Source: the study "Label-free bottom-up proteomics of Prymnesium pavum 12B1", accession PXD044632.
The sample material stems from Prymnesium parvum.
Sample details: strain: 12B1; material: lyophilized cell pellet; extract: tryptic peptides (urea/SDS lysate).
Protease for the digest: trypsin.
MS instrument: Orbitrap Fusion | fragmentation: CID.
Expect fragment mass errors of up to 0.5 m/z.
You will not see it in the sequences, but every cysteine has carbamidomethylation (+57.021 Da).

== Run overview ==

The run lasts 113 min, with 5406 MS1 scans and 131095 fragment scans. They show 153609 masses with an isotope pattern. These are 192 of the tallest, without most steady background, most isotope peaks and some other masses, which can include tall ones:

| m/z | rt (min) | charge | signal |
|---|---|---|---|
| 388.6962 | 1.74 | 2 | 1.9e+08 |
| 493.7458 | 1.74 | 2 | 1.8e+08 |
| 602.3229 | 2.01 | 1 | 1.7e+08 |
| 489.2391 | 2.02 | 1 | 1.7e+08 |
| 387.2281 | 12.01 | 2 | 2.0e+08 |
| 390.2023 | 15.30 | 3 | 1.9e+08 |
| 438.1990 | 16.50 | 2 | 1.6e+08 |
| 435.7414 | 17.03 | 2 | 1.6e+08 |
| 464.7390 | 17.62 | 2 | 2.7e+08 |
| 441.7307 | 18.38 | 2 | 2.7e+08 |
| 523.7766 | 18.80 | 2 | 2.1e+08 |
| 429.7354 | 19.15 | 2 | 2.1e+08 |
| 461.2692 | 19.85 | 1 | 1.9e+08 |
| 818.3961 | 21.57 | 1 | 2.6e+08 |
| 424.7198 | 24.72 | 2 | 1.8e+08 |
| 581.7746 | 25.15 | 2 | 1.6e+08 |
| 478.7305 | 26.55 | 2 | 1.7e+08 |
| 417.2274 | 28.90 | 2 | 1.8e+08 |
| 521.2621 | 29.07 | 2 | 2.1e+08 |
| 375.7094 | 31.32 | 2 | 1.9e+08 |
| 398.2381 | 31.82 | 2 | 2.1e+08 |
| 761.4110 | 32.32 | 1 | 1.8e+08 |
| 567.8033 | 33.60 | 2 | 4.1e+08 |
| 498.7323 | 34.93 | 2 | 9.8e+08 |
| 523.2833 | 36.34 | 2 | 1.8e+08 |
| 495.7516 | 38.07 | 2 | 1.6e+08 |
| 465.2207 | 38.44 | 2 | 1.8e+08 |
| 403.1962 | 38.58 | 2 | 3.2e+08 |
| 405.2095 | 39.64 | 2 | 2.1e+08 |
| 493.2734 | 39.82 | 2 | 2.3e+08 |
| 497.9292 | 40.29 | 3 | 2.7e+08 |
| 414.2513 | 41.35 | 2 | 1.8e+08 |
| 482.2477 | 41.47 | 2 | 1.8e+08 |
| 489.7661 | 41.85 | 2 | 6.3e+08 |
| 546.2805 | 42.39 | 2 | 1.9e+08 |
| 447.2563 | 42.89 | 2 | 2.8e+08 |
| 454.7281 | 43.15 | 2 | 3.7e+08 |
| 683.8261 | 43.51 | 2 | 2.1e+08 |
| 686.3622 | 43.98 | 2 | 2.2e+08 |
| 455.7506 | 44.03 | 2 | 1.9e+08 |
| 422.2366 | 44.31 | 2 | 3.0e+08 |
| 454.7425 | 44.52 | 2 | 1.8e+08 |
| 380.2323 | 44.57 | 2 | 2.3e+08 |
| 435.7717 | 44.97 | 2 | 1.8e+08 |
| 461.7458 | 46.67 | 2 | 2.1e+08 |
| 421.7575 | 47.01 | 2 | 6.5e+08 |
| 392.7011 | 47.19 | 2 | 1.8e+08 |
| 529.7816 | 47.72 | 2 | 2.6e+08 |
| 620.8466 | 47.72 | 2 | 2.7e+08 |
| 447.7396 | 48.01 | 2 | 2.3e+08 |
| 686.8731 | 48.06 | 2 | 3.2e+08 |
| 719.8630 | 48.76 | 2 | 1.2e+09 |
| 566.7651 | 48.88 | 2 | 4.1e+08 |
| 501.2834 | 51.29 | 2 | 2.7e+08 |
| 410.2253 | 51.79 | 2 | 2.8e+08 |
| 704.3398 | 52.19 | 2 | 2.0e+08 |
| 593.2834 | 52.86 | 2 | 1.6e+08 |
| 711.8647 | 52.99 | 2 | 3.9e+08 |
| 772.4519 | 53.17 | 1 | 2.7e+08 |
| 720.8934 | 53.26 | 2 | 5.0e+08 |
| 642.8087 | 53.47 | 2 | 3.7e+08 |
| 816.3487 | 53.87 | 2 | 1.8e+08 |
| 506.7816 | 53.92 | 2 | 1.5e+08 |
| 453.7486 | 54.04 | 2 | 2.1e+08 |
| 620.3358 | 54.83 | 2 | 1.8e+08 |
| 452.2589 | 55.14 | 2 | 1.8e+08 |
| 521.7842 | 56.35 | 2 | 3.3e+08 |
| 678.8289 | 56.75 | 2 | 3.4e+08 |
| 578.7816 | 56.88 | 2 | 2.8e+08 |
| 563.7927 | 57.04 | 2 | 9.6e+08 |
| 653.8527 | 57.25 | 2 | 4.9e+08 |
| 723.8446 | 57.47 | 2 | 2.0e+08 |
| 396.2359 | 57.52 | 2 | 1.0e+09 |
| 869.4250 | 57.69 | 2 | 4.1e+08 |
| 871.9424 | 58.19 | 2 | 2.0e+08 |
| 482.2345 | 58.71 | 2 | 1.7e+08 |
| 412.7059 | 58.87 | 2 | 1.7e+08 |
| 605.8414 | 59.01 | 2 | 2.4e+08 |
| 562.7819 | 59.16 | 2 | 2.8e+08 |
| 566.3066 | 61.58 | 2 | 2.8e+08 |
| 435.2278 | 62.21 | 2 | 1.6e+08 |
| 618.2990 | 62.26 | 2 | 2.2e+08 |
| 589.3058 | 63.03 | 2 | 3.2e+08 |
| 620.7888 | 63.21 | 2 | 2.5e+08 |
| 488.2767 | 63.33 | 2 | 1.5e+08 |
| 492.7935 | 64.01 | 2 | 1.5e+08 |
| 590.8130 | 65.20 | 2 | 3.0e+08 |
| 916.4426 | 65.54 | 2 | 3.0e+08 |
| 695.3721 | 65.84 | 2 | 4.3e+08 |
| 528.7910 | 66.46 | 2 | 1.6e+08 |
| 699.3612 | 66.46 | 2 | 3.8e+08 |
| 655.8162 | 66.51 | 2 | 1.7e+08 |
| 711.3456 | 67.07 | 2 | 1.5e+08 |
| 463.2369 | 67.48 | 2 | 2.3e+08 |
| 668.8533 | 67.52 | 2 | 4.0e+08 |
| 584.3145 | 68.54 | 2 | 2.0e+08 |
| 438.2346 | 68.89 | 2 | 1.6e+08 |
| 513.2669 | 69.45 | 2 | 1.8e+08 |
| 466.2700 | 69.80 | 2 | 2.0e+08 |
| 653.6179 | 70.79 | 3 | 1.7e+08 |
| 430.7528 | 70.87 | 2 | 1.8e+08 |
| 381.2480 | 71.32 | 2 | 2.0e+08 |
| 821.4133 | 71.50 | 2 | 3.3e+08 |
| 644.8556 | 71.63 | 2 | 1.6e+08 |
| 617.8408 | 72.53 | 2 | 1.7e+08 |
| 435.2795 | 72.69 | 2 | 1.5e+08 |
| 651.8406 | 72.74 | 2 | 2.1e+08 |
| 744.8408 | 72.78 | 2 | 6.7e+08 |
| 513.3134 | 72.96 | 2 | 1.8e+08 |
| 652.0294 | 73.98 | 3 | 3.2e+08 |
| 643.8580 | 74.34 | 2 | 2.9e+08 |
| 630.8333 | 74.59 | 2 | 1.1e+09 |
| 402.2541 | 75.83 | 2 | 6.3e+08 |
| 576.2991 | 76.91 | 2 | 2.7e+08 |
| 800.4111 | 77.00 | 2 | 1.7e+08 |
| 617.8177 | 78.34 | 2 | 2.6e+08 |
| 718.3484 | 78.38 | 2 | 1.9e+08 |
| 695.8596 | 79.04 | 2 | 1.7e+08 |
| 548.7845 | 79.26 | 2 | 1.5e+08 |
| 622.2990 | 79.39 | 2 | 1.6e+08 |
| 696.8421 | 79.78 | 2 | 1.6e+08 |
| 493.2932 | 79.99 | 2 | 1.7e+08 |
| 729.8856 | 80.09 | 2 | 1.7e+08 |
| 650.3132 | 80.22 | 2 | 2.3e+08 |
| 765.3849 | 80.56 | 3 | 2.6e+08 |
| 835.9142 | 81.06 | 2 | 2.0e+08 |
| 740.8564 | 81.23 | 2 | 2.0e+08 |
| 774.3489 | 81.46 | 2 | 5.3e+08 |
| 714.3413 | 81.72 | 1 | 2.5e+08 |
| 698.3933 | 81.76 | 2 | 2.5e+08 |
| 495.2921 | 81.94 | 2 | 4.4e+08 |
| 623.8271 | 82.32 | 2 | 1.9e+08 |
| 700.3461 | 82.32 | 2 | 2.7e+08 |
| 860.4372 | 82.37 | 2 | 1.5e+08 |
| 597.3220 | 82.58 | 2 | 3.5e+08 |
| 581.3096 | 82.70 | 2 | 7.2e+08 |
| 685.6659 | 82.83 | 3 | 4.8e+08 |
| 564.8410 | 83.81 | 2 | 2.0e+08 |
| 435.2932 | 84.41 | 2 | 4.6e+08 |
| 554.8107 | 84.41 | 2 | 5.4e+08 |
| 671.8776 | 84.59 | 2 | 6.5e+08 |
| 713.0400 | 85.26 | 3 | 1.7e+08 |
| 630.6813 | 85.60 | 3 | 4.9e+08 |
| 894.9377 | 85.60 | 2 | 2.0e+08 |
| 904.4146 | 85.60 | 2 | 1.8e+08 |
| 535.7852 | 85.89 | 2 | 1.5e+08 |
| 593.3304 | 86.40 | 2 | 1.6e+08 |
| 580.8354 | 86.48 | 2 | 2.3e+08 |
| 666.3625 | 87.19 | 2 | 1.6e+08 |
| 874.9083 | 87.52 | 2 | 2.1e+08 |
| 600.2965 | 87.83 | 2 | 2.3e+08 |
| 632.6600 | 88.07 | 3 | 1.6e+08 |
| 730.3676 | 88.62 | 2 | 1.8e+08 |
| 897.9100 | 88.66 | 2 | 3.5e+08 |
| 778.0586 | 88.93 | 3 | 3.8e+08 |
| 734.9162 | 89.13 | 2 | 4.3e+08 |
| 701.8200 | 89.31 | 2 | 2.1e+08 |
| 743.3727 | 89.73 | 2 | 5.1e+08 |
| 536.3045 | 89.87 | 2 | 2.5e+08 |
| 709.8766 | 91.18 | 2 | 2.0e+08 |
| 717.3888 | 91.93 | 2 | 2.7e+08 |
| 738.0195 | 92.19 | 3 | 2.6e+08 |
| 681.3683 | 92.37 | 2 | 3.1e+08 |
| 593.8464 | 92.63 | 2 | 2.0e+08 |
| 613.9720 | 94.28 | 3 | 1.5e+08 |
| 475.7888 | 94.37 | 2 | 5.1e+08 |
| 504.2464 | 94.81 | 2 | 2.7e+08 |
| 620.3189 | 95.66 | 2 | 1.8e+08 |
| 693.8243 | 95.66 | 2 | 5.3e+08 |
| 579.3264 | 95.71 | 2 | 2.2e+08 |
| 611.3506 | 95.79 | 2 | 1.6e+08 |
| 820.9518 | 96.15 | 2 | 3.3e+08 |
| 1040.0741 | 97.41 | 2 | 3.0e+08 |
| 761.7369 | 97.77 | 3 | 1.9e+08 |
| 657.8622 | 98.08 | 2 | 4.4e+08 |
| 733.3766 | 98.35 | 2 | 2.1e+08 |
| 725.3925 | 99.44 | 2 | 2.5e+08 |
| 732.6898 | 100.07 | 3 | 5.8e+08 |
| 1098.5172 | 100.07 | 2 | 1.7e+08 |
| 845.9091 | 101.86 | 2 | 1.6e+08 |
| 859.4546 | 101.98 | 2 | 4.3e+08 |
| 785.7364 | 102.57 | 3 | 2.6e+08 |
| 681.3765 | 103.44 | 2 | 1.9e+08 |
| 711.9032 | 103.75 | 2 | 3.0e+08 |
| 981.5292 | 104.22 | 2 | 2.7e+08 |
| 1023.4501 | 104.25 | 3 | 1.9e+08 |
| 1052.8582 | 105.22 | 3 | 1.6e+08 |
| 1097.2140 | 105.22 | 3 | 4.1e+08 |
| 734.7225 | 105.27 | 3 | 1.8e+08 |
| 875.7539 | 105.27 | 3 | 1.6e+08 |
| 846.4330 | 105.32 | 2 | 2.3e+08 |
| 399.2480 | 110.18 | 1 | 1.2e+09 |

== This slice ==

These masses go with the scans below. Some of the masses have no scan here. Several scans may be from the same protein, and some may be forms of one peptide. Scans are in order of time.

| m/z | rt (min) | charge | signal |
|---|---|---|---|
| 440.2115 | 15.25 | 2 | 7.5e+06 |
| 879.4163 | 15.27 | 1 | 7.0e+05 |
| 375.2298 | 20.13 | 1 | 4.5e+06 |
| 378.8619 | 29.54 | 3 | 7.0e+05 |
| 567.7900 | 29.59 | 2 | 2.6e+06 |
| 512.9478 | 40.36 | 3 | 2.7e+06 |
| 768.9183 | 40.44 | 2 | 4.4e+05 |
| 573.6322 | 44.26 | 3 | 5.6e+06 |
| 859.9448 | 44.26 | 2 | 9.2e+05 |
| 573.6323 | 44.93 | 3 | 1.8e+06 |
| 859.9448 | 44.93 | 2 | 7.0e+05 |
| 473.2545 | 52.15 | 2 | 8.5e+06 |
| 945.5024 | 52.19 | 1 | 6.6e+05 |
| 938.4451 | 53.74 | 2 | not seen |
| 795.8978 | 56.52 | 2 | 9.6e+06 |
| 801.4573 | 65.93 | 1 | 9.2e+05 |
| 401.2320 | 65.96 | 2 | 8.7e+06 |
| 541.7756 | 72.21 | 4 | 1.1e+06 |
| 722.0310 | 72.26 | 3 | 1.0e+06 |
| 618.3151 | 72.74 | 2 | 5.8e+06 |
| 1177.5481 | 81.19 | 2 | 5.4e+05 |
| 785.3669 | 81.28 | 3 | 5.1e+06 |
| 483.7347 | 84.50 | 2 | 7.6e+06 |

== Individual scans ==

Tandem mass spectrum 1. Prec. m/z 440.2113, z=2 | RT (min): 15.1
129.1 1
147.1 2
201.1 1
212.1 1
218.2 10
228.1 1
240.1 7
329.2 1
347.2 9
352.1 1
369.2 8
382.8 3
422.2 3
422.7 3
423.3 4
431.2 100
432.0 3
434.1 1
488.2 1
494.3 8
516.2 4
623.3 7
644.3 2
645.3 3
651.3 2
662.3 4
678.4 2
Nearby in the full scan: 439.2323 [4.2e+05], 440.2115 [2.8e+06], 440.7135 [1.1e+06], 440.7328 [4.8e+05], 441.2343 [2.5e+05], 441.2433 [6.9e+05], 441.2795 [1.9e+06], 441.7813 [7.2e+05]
Fragment ions: 147.1 (y1 +K) | 218.2 (y2 +A) | 347.2 (y3 +E) | 494.3 (y4 +F) | 623.3 (y5 +E) | 662.3 (b5) | 129.1 (y1-H2O) | 240.1 (b2-NH3) | 369.2 (b3-NH3) | 516.2 (b4-NH3) | 644.3 (b5-H2O) | 645.3 (b5-NH3) | 431.2 (parent-H2O²⁺)
Proposed sequence: QQEFEAK, 0.99
Source protein: Nucleoside-diphosphate kinase (AB1Y20_009877, A0AB34K7T1)

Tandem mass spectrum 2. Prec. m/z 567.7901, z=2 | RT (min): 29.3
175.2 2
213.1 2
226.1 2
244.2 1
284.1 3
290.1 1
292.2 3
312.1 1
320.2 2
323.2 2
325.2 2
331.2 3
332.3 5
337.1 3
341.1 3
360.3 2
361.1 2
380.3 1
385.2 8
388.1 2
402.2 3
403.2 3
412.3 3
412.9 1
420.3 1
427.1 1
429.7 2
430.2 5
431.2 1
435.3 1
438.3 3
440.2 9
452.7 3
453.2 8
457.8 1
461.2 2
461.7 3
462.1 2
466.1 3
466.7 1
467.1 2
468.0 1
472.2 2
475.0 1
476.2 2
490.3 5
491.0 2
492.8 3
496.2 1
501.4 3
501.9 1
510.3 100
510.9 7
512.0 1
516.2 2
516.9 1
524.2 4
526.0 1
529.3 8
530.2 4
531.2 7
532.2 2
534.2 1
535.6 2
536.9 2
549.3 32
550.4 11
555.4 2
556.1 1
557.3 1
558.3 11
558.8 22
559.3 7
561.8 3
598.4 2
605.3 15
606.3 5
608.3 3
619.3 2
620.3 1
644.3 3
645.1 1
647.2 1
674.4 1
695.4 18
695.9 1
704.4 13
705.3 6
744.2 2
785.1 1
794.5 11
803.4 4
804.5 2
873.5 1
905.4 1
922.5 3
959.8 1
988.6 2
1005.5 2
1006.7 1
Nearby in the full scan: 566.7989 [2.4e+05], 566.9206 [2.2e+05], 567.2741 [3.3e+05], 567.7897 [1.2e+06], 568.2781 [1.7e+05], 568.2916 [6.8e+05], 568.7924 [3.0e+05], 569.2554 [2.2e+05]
Fragment ions: 332.3 (y3 +GKK) | 695.4 (y6 +SFE) | 794.5 (y7 +V) | 922.5 (y8 +Q) | 213.1 (b2 +DP) | 341.1 (b3 +Q) | 440.2 (b4 +V) | 803.4 (b7 +SFE) | 412.3 (a4) | 510.3 (y9²⁺ or b5-NH3) | 558.8 (parent-H2O²⁺) | 804.5 (b7+i)
Proposed sequence: DPQVSFEGKK, 0.99
Source protein: Nucleoside-diphosphate kinase (AB1Y20_009877, A0AB34K7T1)

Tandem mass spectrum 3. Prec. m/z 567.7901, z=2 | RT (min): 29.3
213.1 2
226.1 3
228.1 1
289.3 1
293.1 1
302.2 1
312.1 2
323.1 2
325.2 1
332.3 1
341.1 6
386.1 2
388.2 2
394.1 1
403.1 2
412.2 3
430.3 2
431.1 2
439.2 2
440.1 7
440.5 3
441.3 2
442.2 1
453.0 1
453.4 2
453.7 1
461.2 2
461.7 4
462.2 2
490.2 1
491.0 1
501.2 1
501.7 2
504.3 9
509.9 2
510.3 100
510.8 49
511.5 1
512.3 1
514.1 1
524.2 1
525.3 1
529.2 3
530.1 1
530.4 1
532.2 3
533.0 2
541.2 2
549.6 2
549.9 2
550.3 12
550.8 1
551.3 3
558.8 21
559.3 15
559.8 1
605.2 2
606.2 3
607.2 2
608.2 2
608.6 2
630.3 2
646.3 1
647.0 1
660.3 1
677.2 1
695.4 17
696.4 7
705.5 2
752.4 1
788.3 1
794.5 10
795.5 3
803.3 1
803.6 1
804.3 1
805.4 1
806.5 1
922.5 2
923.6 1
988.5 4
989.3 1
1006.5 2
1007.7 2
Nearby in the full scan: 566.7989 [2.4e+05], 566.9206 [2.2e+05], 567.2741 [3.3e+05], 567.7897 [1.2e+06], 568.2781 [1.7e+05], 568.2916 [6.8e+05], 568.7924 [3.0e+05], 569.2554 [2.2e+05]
The same precursor as scan 2 and at about the same time. Recurring here: that scan's b3, b4, y6, y7 and y8.
Fragment ions: 461.2 (y4) | 608.2 (y5 +F) | 695.4 (y6 +S) | 794.5 (y7 +V) | 922.5 (y8 +Q) | 461.7 (y8²⁺) | 510.3 (y9²⁺ +P) | 341.1 (b3 +DPQ) | 440.1 (b4 +V) | 988.5 (b9) | 412.2 (a4) | 558.8 (parent-H2O²⁺) | 696.4 (y6+i) | 795.5 (y7+i) | 923.6 (y8+i) | 989.3 (b9+i)
Proposed sequence: DPQVSFEGKK, 0.99
Source protein: Nucleoside-diphosphate kinase (AB1Y20_009877, A0AB34K7T1)

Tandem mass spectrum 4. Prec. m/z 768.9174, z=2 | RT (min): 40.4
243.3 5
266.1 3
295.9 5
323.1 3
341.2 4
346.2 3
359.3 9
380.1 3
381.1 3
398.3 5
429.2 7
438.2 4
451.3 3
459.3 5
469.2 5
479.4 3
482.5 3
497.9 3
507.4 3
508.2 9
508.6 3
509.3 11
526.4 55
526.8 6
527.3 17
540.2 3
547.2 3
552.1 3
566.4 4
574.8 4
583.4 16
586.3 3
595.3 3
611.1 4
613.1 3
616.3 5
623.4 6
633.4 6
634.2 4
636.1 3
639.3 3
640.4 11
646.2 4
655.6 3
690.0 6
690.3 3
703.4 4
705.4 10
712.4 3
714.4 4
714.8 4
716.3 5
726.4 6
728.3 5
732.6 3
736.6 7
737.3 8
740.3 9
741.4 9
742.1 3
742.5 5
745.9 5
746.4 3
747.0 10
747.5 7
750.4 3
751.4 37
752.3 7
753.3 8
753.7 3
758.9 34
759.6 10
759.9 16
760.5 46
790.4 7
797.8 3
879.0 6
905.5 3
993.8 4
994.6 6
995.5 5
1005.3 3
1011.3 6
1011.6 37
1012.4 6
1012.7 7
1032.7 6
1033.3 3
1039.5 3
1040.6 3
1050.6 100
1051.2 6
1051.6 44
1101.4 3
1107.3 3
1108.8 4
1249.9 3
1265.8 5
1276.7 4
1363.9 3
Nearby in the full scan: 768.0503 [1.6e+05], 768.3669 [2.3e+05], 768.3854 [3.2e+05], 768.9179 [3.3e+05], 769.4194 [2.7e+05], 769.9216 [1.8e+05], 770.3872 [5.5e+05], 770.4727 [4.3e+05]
Fragment ions: 429.2 (y4) | 526.4 (y5 +P) | 640.4 (y6 +N) | 1050.6 (y10) | 359.3 (b4) | 655.6 (b7 +KPA) | 1011.6 (b10 +ELN) | 1108.8 (b11 +P) | 1276.7 (b13 +PA) | 508.2 (y5-H2O) | 509.3 (y5-NH3) | 623.4 (y6-NH3) | 341.2 (b4-H2O) | 469.2 (b5-H2O) | 566.4 (b6-H2O) | 994.6 (b10-NH3) | 459.3 (a5) | 995.5 (b10-NH3+i) | 1012.4 (b10+i)
Proposed sequence: ASLSKPAELNPPANK, 0.99
Source protein: Nucleoside-diphosphate kinase (AB1Y20_009877, A0AB34K7T1)

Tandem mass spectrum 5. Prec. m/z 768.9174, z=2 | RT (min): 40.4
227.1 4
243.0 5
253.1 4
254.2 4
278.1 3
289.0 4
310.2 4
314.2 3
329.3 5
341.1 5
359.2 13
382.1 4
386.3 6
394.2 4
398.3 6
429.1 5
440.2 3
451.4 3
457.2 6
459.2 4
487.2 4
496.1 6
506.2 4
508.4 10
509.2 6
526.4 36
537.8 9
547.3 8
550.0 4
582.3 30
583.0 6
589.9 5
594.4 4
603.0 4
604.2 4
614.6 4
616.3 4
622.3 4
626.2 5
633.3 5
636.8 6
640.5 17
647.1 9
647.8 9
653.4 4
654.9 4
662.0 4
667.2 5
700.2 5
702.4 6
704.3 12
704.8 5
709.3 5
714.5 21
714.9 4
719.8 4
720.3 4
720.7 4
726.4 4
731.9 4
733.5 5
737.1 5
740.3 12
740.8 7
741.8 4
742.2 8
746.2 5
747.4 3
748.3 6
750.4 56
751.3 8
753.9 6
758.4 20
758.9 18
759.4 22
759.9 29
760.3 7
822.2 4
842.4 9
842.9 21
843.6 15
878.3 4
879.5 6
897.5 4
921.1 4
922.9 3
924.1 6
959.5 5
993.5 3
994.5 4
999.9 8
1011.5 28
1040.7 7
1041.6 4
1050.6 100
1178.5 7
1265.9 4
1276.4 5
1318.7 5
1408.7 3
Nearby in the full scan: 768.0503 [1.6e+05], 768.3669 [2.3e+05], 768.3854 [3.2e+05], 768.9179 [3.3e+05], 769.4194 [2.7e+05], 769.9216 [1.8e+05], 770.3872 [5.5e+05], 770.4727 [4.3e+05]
Same precursor as scan 4 and at about the same time. Recurring here: scan 4's b4, b10, y5, y6 and y10.
Fragment ions: 526.4 (y5) | 640.5 (y6 +N) | 1050.6 (y10) | 733.5 (y14²⁺) | 359.2 (b4) | 897.5 (b9) | 1011.5 (b10 +N) | 314.2 (y3-H2O) | 508.4 (y5-H2O) | 254.2 (b3-H2O) | 341.1 (b4-H2O) | 879.5 (b9-H2O) | 994.5 (b10-NH3) | 759.9 (parent-H2O²⁺)
Proposed sequence: ASLSKPAELNPPANK, 0.99
Source protein: Nucleoside-diphosphate kinase (AB1Y20_009877, A0AB34K7T1)

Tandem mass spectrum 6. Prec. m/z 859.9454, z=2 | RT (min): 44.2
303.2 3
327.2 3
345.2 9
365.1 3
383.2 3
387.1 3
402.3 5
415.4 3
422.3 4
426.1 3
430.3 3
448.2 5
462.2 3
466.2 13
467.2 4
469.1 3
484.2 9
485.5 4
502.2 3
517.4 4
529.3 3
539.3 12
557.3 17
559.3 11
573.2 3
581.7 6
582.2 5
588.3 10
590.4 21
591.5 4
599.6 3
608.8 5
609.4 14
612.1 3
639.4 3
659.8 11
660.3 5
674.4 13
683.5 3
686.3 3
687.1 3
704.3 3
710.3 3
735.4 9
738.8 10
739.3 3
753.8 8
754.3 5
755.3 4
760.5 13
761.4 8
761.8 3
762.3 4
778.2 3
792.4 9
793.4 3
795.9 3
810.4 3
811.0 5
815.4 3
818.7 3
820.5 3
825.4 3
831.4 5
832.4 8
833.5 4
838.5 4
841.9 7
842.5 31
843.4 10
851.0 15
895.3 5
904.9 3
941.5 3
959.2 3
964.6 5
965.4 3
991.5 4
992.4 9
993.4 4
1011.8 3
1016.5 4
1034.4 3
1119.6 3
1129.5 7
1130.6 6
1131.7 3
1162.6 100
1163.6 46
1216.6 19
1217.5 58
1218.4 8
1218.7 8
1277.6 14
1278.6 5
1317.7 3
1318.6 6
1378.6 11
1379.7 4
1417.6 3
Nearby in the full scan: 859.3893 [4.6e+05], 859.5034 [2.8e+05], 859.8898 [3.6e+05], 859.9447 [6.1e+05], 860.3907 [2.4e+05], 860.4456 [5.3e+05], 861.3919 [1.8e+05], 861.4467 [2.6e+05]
Fragment ions: 303.2 (y2 +RK) | 590.4 (y5 +SSL) | 792.4 (y7 +SD) | 964.6 (y9 +TA) | 1162.6 (y11 +PT) | 1277.6 (y12 +D) | 639.4 (y12²⁺) | 1378.6 (y13 +T) | 753.8 (y15²⁺ +GA) | 810.4 (y16²⁺ +L) | 557.3 (b6) | 1129.5 (b12) | 1216.6 (b13 +S) | 539.3 (b6-H2O) | 838.5 (b9-H2O) | 529.3 (a6) | 851.0 (parent-H2O²⁺) | 591.5 (y5+i) | 793.4 (y7+i) | 965.4 (y9+i) | 1130.6 (b12+i) | 1163.6 (y11+i) | 1278.6 (y12+i) | 1379.7 (y13+i)
Proposed sequence: VLGATDPTTASDSSLRK, 0.99
Source protein: Nucleoside-diphosphate kinase (AB1Y20_009877, A0AB34K7T1)

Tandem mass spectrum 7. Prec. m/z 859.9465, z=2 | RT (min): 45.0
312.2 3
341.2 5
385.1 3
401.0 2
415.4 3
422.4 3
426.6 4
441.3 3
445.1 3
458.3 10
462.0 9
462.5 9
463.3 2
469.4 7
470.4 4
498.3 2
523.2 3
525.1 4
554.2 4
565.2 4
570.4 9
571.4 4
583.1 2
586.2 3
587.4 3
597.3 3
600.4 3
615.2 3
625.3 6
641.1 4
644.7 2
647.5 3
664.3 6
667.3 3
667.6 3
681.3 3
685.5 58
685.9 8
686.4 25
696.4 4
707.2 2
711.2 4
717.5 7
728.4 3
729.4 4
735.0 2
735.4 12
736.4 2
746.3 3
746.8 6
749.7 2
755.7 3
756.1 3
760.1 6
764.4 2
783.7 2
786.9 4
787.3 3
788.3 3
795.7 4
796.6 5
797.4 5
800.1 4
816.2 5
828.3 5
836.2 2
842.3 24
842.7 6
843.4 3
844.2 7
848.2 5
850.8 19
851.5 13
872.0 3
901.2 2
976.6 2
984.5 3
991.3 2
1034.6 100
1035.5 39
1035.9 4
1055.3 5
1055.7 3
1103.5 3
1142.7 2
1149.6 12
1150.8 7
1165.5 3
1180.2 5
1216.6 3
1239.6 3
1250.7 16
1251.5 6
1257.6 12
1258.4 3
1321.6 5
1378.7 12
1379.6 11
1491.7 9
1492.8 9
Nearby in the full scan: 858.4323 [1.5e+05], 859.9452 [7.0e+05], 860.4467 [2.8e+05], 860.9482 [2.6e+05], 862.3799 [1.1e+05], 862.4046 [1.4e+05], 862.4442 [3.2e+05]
Fragment ions: 462.5 (y4) | 735.4 (y7 +ASD) | 1034.6 (y10 +PTT) | 1149.6 (y11 +D) | 1250.7 (y12 +T) | 1321.6 (y13 +A) | 1378.7 (y14 +G) | 1491.7 (y15 +L) | 469.4 (b5) | 570.4 (b6 +T) | 685.5 (b7 +D) | 1055.7 (b11) | 1142.7 (b12 +S) | 1257.6 (b13 +D) | 717.5 (y7-H2O) | 1239.6 (b13-H2O) | 441.3 (a5) | 850.8 (parent-H2O²⁺) | 463.3 (y4+i) | 571.4 (b6+i) | 736.4 (y7+i) | 1035.5 (y10+i) | 1258.4 (b13+i) | 1379.6 (y14+i) | 1492.8 (y15+i)
Proposed sequence: KVLGATDPTTASDSSLR, 0.99
Source protein: Nucleoside-diphosphate kinase (AB1Y20_009877, A0AB34K7T1)

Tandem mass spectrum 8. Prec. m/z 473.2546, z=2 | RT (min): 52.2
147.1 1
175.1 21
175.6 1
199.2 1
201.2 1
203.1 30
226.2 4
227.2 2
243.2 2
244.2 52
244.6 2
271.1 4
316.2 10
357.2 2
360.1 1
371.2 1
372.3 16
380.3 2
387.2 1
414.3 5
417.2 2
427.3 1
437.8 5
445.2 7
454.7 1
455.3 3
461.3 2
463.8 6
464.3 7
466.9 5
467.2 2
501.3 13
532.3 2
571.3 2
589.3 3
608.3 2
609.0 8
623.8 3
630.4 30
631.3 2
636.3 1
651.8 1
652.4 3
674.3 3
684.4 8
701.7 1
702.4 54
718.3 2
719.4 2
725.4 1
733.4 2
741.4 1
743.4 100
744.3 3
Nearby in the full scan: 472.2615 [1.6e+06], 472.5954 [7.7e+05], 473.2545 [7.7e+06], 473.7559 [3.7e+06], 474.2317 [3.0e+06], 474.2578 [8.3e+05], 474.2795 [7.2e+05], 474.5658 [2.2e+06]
Fragment ions: 244.2 (y2 +PK) | 357.2 (y3 +I) | 414.3 (y4 +G) | 501.3 (y5 +S) | 630.4 (y6 +E) | 743.4 (y7 +L) | 372.3 (y7²⁺) | 437.8 (y8²⁺ +M) | 203.1 (b2 +AM) | 316.2 (b3 +L) | 445.2 (b4 +E) | 589.3 (b6 +SG) | 702.4 (b7 +I) | 226.2 (y2-H2O) | 684.4 (b7-H2O) | 175.1 (a2) | 464.3 (parent-H2O²⁺) | 631.3 (y6+i) | 744.3 (y7+i)
Proposed sequence: AMLESGIPK, 0.99
Source protein: Nucleoside-diphosphate kinase (AB1Y20_009877, A0AB34K7T1)

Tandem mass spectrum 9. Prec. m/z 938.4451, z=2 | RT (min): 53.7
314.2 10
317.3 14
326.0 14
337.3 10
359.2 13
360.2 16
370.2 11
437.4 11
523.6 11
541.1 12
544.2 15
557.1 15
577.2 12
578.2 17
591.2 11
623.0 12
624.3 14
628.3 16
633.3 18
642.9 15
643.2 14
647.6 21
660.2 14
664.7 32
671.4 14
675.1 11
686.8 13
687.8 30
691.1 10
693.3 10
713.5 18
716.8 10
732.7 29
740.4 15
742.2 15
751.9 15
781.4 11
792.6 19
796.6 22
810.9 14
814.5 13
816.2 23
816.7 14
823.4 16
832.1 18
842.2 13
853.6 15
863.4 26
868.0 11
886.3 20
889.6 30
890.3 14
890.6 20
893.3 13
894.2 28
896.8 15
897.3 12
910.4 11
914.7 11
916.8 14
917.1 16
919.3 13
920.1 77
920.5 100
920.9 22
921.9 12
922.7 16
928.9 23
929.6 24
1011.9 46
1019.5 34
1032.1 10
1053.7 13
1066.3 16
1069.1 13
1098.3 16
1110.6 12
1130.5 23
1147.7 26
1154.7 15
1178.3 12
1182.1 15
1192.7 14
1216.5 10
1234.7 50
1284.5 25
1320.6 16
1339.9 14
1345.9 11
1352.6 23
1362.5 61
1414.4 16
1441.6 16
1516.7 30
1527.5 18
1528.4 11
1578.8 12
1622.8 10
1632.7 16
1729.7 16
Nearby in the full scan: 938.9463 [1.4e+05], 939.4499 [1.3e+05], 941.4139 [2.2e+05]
Fragment ions: 360.2 (y4) | 732.7 (y8) | 1019.5 (y11 +ESA) | 1147.7 (y12 +Q) | 1234.7 (y13 +S) | 1362.5 (y14 +Q) | 314.2 (b3 +LAE) | 1516.7 (b15) | 624.3 (b6-H2O) | 929.6 (parent-H2O²⁺)
Proposed sequence: LAESLQSQESADDAAAAAK, 0.99
Source protein: Uncharacterized protein (AB1Y20_011164, A0AB34IL26)

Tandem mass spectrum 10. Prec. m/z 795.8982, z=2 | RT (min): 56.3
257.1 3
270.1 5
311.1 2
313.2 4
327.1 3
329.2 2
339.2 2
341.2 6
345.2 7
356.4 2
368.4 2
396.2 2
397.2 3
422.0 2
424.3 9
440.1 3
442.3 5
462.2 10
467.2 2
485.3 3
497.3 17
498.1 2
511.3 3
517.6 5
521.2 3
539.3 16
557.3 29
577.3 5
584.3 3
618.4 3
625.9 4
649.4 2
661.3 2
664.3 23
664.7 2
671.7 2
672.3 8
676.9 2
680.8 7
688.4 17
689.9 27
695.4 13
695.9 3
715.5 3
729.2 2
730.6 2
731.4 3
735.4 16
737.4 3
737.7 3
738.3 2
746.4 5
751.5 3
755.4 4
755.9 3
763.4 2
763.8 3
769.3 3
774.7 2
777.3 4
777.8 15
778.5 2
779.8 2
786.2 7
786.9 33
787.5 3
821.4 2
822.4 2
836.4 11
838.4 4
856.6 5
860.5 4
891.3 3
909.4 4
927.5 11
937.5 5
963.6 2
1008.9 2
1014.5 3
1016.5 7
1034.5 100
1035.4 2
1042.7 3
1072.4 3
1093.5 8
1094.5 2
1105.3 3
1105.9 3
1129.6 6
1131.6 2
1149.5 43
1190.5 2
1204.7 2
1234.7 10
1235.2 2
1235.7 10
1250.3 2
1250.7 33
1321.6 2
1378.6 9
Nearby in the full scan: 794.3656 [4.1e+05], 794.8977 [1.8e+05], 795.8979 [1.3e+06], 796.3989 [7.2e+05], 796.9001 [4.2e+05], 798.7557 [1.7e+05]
Against scan 6, the neutral mass is about 128.09 Da lighter. The peaks in common include that scan's b6 and b12. Moved by the same mass: scan 6's y5 to 462.2 (y4 here), y7 to 664.3 (y6 here), y9 to 836.4 (y8 here), y11 to 1034.5 (y10 here), y12 to 1149.5 (y11 here).
Fragment ions: 462.2 (y4) | 577.3 (y5 +D) | 664.3 (y6 +S) | 735.4 (y7 +A) | 836.4 (y8 +T) | 937.5 (y9 +T) | 1034.5 (y10 +P) | 1149.5 (y11 +D) | 1250.7 (y12 +T) | 661.3 (y13²⁺ +A) | 1378.6 (y14 +G) | 689.9 (y14²⁺) | 746.4 (y15²⁺ +L) | 341.2 (b4) | 442.3 (b5 +T) | 557.3 (b6 +D) | 755.4 (b8 +PT) | 856.6 (b9 +T) | 927.5 (b10 +A) | 1014.5 (b11 +S) | 1129.6 (b12 +D) | 1016.5 (y10-H2O) | 1131.6 (y11-H2O) | 424.3 (b5-H2O) | 539.3 (b6-H2O) | 737.4 (b8-H2O) | 838.4 (b9-H2O) | 909.4 (b10-H2O) | 313.2 (a4) | 786.9 (parent-H2O²⁺) | 1035.4 (y10+i)
Proposed sequence: VLGATDPTTASDSSLR, 0.99
Source protein: Nucleoside-diphosphate kinase (AB1Y20_009877, A0AB34K7T1)

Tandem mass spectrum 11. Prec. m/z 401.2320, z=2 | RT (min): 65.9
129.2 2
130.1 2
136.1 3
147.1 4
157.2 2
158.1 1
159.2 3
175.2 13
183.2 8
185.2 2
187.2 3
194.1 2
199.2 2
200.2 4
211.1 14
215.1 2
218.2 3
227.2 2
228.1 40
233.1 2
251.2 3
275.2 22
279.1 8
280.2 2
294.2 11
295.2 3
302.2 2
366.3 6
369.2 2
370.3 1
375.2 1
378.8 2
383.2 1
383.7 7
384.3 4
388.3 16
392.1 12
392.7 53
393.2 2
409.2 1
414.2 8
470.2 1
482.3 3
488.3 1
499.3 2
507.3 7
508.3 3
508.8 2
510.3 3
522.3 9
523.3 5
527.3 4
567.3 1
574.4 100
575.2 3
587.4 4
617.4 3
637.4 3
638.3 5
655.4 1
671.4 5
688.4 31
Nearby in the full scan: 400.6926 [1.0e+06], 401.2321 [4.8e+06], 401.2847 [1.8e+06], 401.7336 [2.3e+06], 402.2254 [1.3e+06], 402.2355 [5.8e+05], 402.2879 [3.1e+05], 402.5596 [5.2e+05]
Fragment ions: 147.1 (y1 +K) | 218.2 (y2 +A) | 275.2 (y3 +G) | 388.3 (y4 +L) | 574.4 (y5 +W) | 688.4 (y6 +N) | 228.1 (b2 +LN) | 414.2 (b3 +W) | 527.3 (b4 +L) | 130.1 (y1-NH3) | 671.4 (y6-NH3) | 211.1 (b2-NH3) | 510.3 (b4-NH3) | 637.4 (b6-H2O) | 638.3 (b6-NH3) | 392.7 (parent-H2O²⁺) | 159.2 (W immonium) | 575.2 (y5+i)
Proposed sequence: LNWLGAK, 0.99
Source protein: Nucleoside-diphosphate kinase (AB1Y20_009877, A0AB34K7T1)

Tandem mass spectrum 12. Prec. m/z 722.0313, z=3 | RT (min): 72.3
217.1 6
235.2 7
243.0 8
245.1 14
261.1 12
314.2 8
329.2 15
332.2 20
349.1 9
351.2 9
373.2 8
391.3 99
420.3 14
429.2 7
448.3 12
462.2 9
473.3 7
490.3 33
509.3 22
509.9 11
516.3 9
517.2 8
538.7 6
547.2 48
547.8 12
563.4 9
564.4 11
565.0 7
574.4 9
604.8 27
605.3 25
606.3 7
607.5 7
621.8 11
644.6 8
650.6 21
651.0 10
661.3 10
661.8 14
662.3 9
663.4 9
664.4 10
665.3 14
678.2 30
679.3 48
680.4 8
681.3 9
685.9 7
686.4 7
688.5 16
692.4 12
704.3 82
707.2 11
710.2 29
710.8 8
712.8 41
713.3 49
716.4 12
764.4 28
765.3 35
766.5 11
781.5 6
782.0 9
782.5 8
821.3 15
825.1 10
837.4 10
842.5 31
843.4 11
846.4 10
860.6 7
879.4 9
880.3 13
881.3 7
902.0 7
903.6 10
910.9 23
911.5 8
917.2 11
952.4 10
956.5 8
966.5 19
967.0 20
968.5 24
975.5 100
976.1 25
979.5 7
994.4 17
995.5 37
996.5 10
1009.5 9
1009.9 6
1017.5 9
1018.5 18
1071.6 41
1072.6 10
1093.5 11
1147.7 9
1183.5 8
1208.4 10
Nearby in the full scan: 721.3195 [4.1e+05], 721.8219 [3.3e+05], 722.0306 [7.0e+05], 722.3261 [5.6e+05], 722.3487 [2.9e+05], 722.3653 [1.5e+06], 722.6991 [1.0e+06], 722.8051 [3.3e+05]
Fragment ions: 261.1 (y2 +NK) | 332.2 (y3 +A) | 516.3 (y5 +AI) | 679.3 (y6 +Y) | 842.5 (y7 +Y) | 979.5 (y8 +H) | 490.3 (y8²⁺) | 1093.5 (y9 +N) | 547.2 (y9²⁺) | 1208.4 (y10 +D) | 604.8 (y10²⁺) | 782.0 (y13²⁺ +KLI) | 846.4 (y14²⁺ +E) | 910.9 (y15²⁺ +E) | 975.5 (y16²⁺ +E) | 473.3 (b4) | 956.5 (b8) | 1071.6 (b9 +D) | 825.1 (b13²⁺) | 860.6 (b14²⁺ +A) | 917.2 (b15²⁺ +I) | 952.4 (b16²⁺ +A) | 1009.5 (b17²⁺ +N) | 314.2 (y3-H2O) | 902.0 (y15-H2O²⁺) | 713.3 (b6-NH3) | 661.3 (y11²⁺ or y6-H2O) | 680.4 (y6+i) | 1072.6 (b9+i)
Proposed sequence: TIEEEKLIDNHYYAIANK, 0.99
Source protein: Nucleoside-diphosphate kinase (AB1Y20_009877, A0AB34K7T1)

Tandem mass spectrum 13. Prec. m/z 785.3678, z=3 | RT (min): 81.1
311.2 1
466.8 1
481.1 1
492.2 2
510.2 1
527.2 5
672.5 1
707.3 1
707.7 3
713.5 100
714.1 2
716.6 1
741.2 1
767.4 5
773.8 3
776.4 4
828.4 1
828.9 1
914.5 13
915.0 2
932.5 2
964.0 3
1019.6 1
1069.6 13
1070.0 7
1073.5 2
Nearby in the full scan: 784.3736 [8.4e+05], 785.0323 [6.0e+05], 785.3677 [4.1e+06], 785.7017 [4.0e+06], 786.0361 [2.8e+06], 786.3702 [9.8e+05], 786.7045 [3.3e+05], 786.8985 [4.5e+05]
Fragment ions: 932.5 (y8) | 964.0 (y19²⁺) | 1069.6 (y21²⁺ +PN) | 713.5 (y21³⁺) | 527.2 (b5) | 1073.5 (y10-NH3) | 914.5 (y18²⁺ or y8-H2O)
Proposed sequence: SEPNVGDNGVHASASPFEALAER, 0.90
Source protein: Nucleoside-diphosphate kinase (AB1Y20_009877, A0AB34K7T1)

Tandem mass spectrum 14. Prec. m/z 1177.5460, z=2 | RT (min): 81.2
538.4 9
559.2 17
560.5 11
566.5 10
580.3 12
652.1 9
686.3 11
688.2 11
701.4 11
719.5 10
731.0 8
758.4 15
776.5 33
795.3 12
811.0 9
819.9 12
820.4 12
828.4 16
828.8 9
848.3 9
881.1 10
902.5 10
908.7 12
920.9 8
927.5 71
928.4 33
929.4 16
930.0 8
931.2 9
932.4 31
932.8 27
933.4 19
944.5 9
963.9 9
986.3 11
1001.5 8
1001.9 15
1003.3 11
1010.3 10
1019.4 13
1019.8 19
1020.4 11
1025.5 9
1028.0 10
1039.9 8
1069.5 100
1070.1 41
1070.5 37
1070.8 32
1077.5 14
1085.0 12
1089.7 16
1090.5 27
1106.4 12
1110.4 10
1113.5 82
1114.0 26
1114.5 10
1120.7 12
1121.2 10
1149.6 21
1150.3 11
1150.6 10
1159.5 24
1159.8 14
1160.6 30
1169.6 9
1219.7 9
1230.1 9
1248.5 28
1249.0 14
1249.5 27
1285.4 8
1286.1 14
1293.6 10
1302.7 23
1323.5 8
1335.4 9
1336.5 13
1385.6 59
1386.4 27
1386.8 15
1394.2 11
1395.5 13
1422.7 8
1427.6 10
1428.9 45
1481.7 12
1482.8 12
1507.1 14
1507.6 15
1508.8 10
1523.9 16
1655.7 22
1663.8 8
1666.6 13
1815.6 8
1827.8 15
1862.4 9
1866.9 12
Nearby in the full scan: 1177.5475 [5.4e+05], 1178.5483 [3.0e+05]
Same neutral mass as scan 13, at another charge and at about the same time. Recurring here: scan 13's y8, y19²⁺ and y21²⁺.
Fragment ions: 559.2 (y5) | 688.2 (y6 +E) | 932.4 (y8 +PF) | 1019.4 (y9 +S) | 1090.5 (y10 +A) | 1248.5 (y12 +AS) | 1385.6 (y13 +H) | 1655.7 (y16 +NGV) | 828.4 (y16²⁺) | 1827.8 (y18 +GD) | 963.9 (y19²⁺ +V) | 1069.5 (y21²⁺ +PN) | 1106.4 (b11) | 1335.4 (b14 +ASA) | 1422.7 (b15 +S) | 1666.6 (b17 +PF) | 1866.9 (b19 +EA) | 1001.5 (y9-H2O) | 795.3 (b8-H2O) | 1159.5 (b12-H2O)
Proposed sequence: SEPNVGDNGVHASASPFEALAER, 0.99
Source protein: Nucleoside-diphosphate kinase (AB1Y20_009877, A0AB34K7T1)

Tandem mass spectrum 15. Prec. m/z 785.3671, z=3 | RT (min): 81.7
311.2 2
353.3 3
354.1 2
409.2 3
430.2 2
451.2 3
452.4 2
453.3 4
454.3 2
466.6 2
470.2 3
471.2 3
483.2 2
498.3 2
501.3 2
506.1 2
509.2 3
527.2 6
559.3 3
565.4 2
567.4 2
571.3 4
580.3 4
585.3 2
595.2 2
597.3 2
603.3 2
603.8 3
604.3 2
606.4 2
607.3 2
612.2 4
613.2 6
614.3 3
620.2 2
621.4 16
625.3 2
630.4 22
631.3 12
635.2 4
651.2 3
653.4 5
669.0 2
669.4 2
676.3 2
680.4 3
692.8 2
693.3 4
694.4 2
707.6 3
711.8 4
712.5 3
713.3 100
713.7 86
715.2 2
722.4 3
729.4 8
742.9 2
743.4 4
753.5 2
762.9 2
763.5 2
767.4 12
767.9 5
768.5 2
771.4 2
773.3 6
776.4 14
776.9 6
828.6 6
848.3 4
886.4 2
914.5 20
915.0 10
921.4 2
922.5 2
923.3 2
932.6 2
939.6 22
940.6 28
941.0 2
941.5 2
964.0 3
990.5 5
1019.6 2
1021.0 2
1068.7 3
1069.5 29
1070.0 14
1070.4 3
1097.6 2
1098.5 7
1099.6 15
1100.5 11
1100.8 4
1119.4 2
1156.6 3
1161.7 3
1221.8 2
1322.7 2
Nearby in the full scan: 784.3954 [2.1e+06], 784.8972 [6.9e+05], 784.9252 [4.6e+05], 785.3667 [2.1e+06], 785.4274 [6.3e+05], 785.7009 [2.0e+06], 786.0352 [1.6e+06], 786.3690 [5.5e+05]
Same neutral mass as scan 14, in a different charge state and at about the same time. Shared peaks include that scan's y5, y9, y16²⁺, y19²⁺ and y21²⁺.
Fragment ions: 559.3 (y5) | 1019.6 (y9) | 693.3 (y13²⁺) | 771.4 (y15²⁺ +GV) | 828.6 (y16²⁺ +N) | 964.0 (y19²⁺ +VGD) | 1021.0 (y20²⁺ +N) | 1069.5 (y21²⁺ +P) | 713.3 (y21³⁺) | 527.2 (b5) | 711.8 (b15²⁺) | 990.5 (b20²⁺) | 914.5 (y18²⁺ or y8-H2O)
Proposed sequence: SEPNVGDNGVHASASPFEALAER, 0.90
Source protein: Nucleoside-diphosphate kinase (AB1Y20_009877, A0AB34K7T1)

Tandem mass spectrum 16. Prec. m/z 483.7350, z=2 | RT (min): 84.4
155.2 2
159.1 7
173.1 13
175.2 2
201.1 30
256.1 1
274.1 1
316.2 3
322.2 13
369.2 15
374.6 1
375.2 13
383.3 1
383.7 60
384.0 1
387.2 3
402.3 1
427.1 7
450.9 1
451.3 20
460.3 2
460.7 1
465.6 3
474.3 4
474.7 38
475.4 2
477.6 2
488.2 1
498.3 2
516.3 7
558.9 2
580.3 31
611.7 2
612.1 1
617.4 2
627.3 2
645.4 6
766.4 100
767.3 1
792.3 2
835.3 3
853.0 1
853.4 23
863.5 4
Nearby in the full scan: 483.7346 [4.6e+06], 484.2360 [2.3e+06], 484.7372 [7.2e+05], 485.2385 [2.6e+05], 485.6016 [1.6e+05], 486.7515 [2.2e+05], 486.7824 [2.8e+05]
Fragment ions: 175.2 (y1 +R) | 322.2 (y2 +F) | 451.3 (y3 +E) | 580.3 (y4 +E) | 766.4 (y5 +W) | 383.7 (y5²⁺) | 853.4 (y6 +S) | 201.1 (b2 +LS) | 387.2 (b3 +W) | 516.3 (b4 +E) | 645.4 (b5 +E) | 792.3 (b6 +F) | 835.3 (y6-H2O) | 369.2 (b3-H2O) | 498.3 (b4-H2O) | 627.3 (b5-H2O) | 173.1 (a2) | 474.7 (parent-H2O²⁺) | 159.1 (W immonium) | 767.3 (y5+i)
Proposed sequence: LSWEEFR, 0.99
Source protein: Nucleoside-diphosphate kinase (AB1Y20_009877, A0AB34K7T1)

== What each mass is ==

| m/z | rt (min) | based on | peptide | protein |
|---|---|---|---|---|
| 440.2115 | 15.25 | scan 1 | QQEFEAK | Nucleoside-diphosphate kinase (A0AB34K7T1) |
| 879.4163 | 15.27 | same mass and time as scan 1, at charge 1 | QQEFEAK | Nucleoside-diphosphate kinase (A0AB34K7T1) |
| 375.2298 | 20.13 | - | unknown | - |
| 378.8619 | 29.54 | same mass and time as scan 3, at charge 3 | DPQVSFEGKK | Nucleoside-diphosphate kinase (A0AB34K7T1) |
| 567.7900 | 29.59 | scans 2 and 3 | DPQVSFEGKK | Nucleoside-diphosphate kinase (A0AB34K7T1) |
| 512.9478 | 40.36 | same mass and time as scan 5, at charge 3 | ASLSKPAELNPPANK | Nucleoside-diphosphate kinase (A0AB34K7T1) |
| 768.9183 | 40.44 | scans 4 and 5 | ASLSKPAELNPPANK | Nucleoside-diphosphate kinase (A0AB34K7T1) |
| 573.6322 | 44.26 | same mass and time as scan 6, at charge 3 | VLGATDPTTASDSSLRK | Nucleoside-diphosphate kinase (A0AB34K7T1) |
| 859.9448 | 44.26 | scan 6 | VLGATDPTTASDSSLRK | Nucleoside-diphosphate kinase (A0AB34K7T1) |
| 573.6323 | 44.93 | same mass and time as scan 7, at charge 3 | KVLGATDPTTASDSSLR | Nucleoside-diphosphate kinase (A0AB34K7T1) |
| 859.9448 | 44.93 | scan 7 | KVLGATDPTTASDSSLR | Nucleoside-diphosphate kinase (A0AB34K7T1) |
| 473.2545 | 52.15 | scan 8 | AMLESGIPK | Nucleoside-diphosphate kinase (A0AB34K7T1) |
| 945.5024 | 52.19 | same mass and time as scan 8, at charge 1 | AMLESGIPK | Nucleoside-diphosphate kinase (A0AB34K7T1) |
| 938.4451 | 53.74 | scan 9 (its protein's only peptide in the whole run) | LAESLQSQESADDAAAAAK | Uncharacterized protein (A0AB34IL26) (rests on one peptide) |
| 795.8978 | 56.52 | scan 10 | VLGATDPTTASDSSLR | Nucleoside-diphosphate kinase (A0AB34K7T1) |
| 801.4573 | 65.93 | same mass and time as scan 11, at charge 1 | LNWLGAK | Nucleoside-diphosphate kinase (A0AB34K7T1) |
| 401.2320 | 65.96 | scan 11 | LNWLGAK | Nucleoside-diphosphate kinase (A0AB34K7T1) |
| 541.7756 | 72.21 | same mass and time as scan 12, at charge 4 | TIEEEKLIDNHYYAIANK | Nucleoside-diphosphate kinase (A0AB34K7T1) |
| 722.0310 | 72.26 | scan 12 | TIEEEKLIDNHYYAIANK | Nucleoside-diphosphate kinase (A0AB34K7T1) |
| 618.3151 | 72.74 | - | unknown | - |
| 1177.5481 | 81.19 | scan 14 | SEPNVGDNGVHASASPFEALAER | Nucleoside-diphosphate kinase (A0AB34K7T1) |
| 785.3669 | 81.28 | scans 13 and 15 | SEPNVGDNGVHASASPFEALAER | Nucleoside-diphosphate kinase (A0AB34K7T1) |
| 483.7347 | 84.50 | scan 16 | LSWEEFR | Nucleoside-diphosphate kinase (A0AB34K7T1) |

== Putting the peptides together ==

- Scans 1, 2, 3, 4, 5, 6, 7, 8, 10, 11, 12, 13, 14, 15 and 16: 11 peptides of Nucleoside-diphosphate kinase (AB1Y20_009877, A0AB34K7T1). These scans cover residues 78-84, 86-103, 116-145, 154-162, 171-180 and 254-293 of its 375 residues.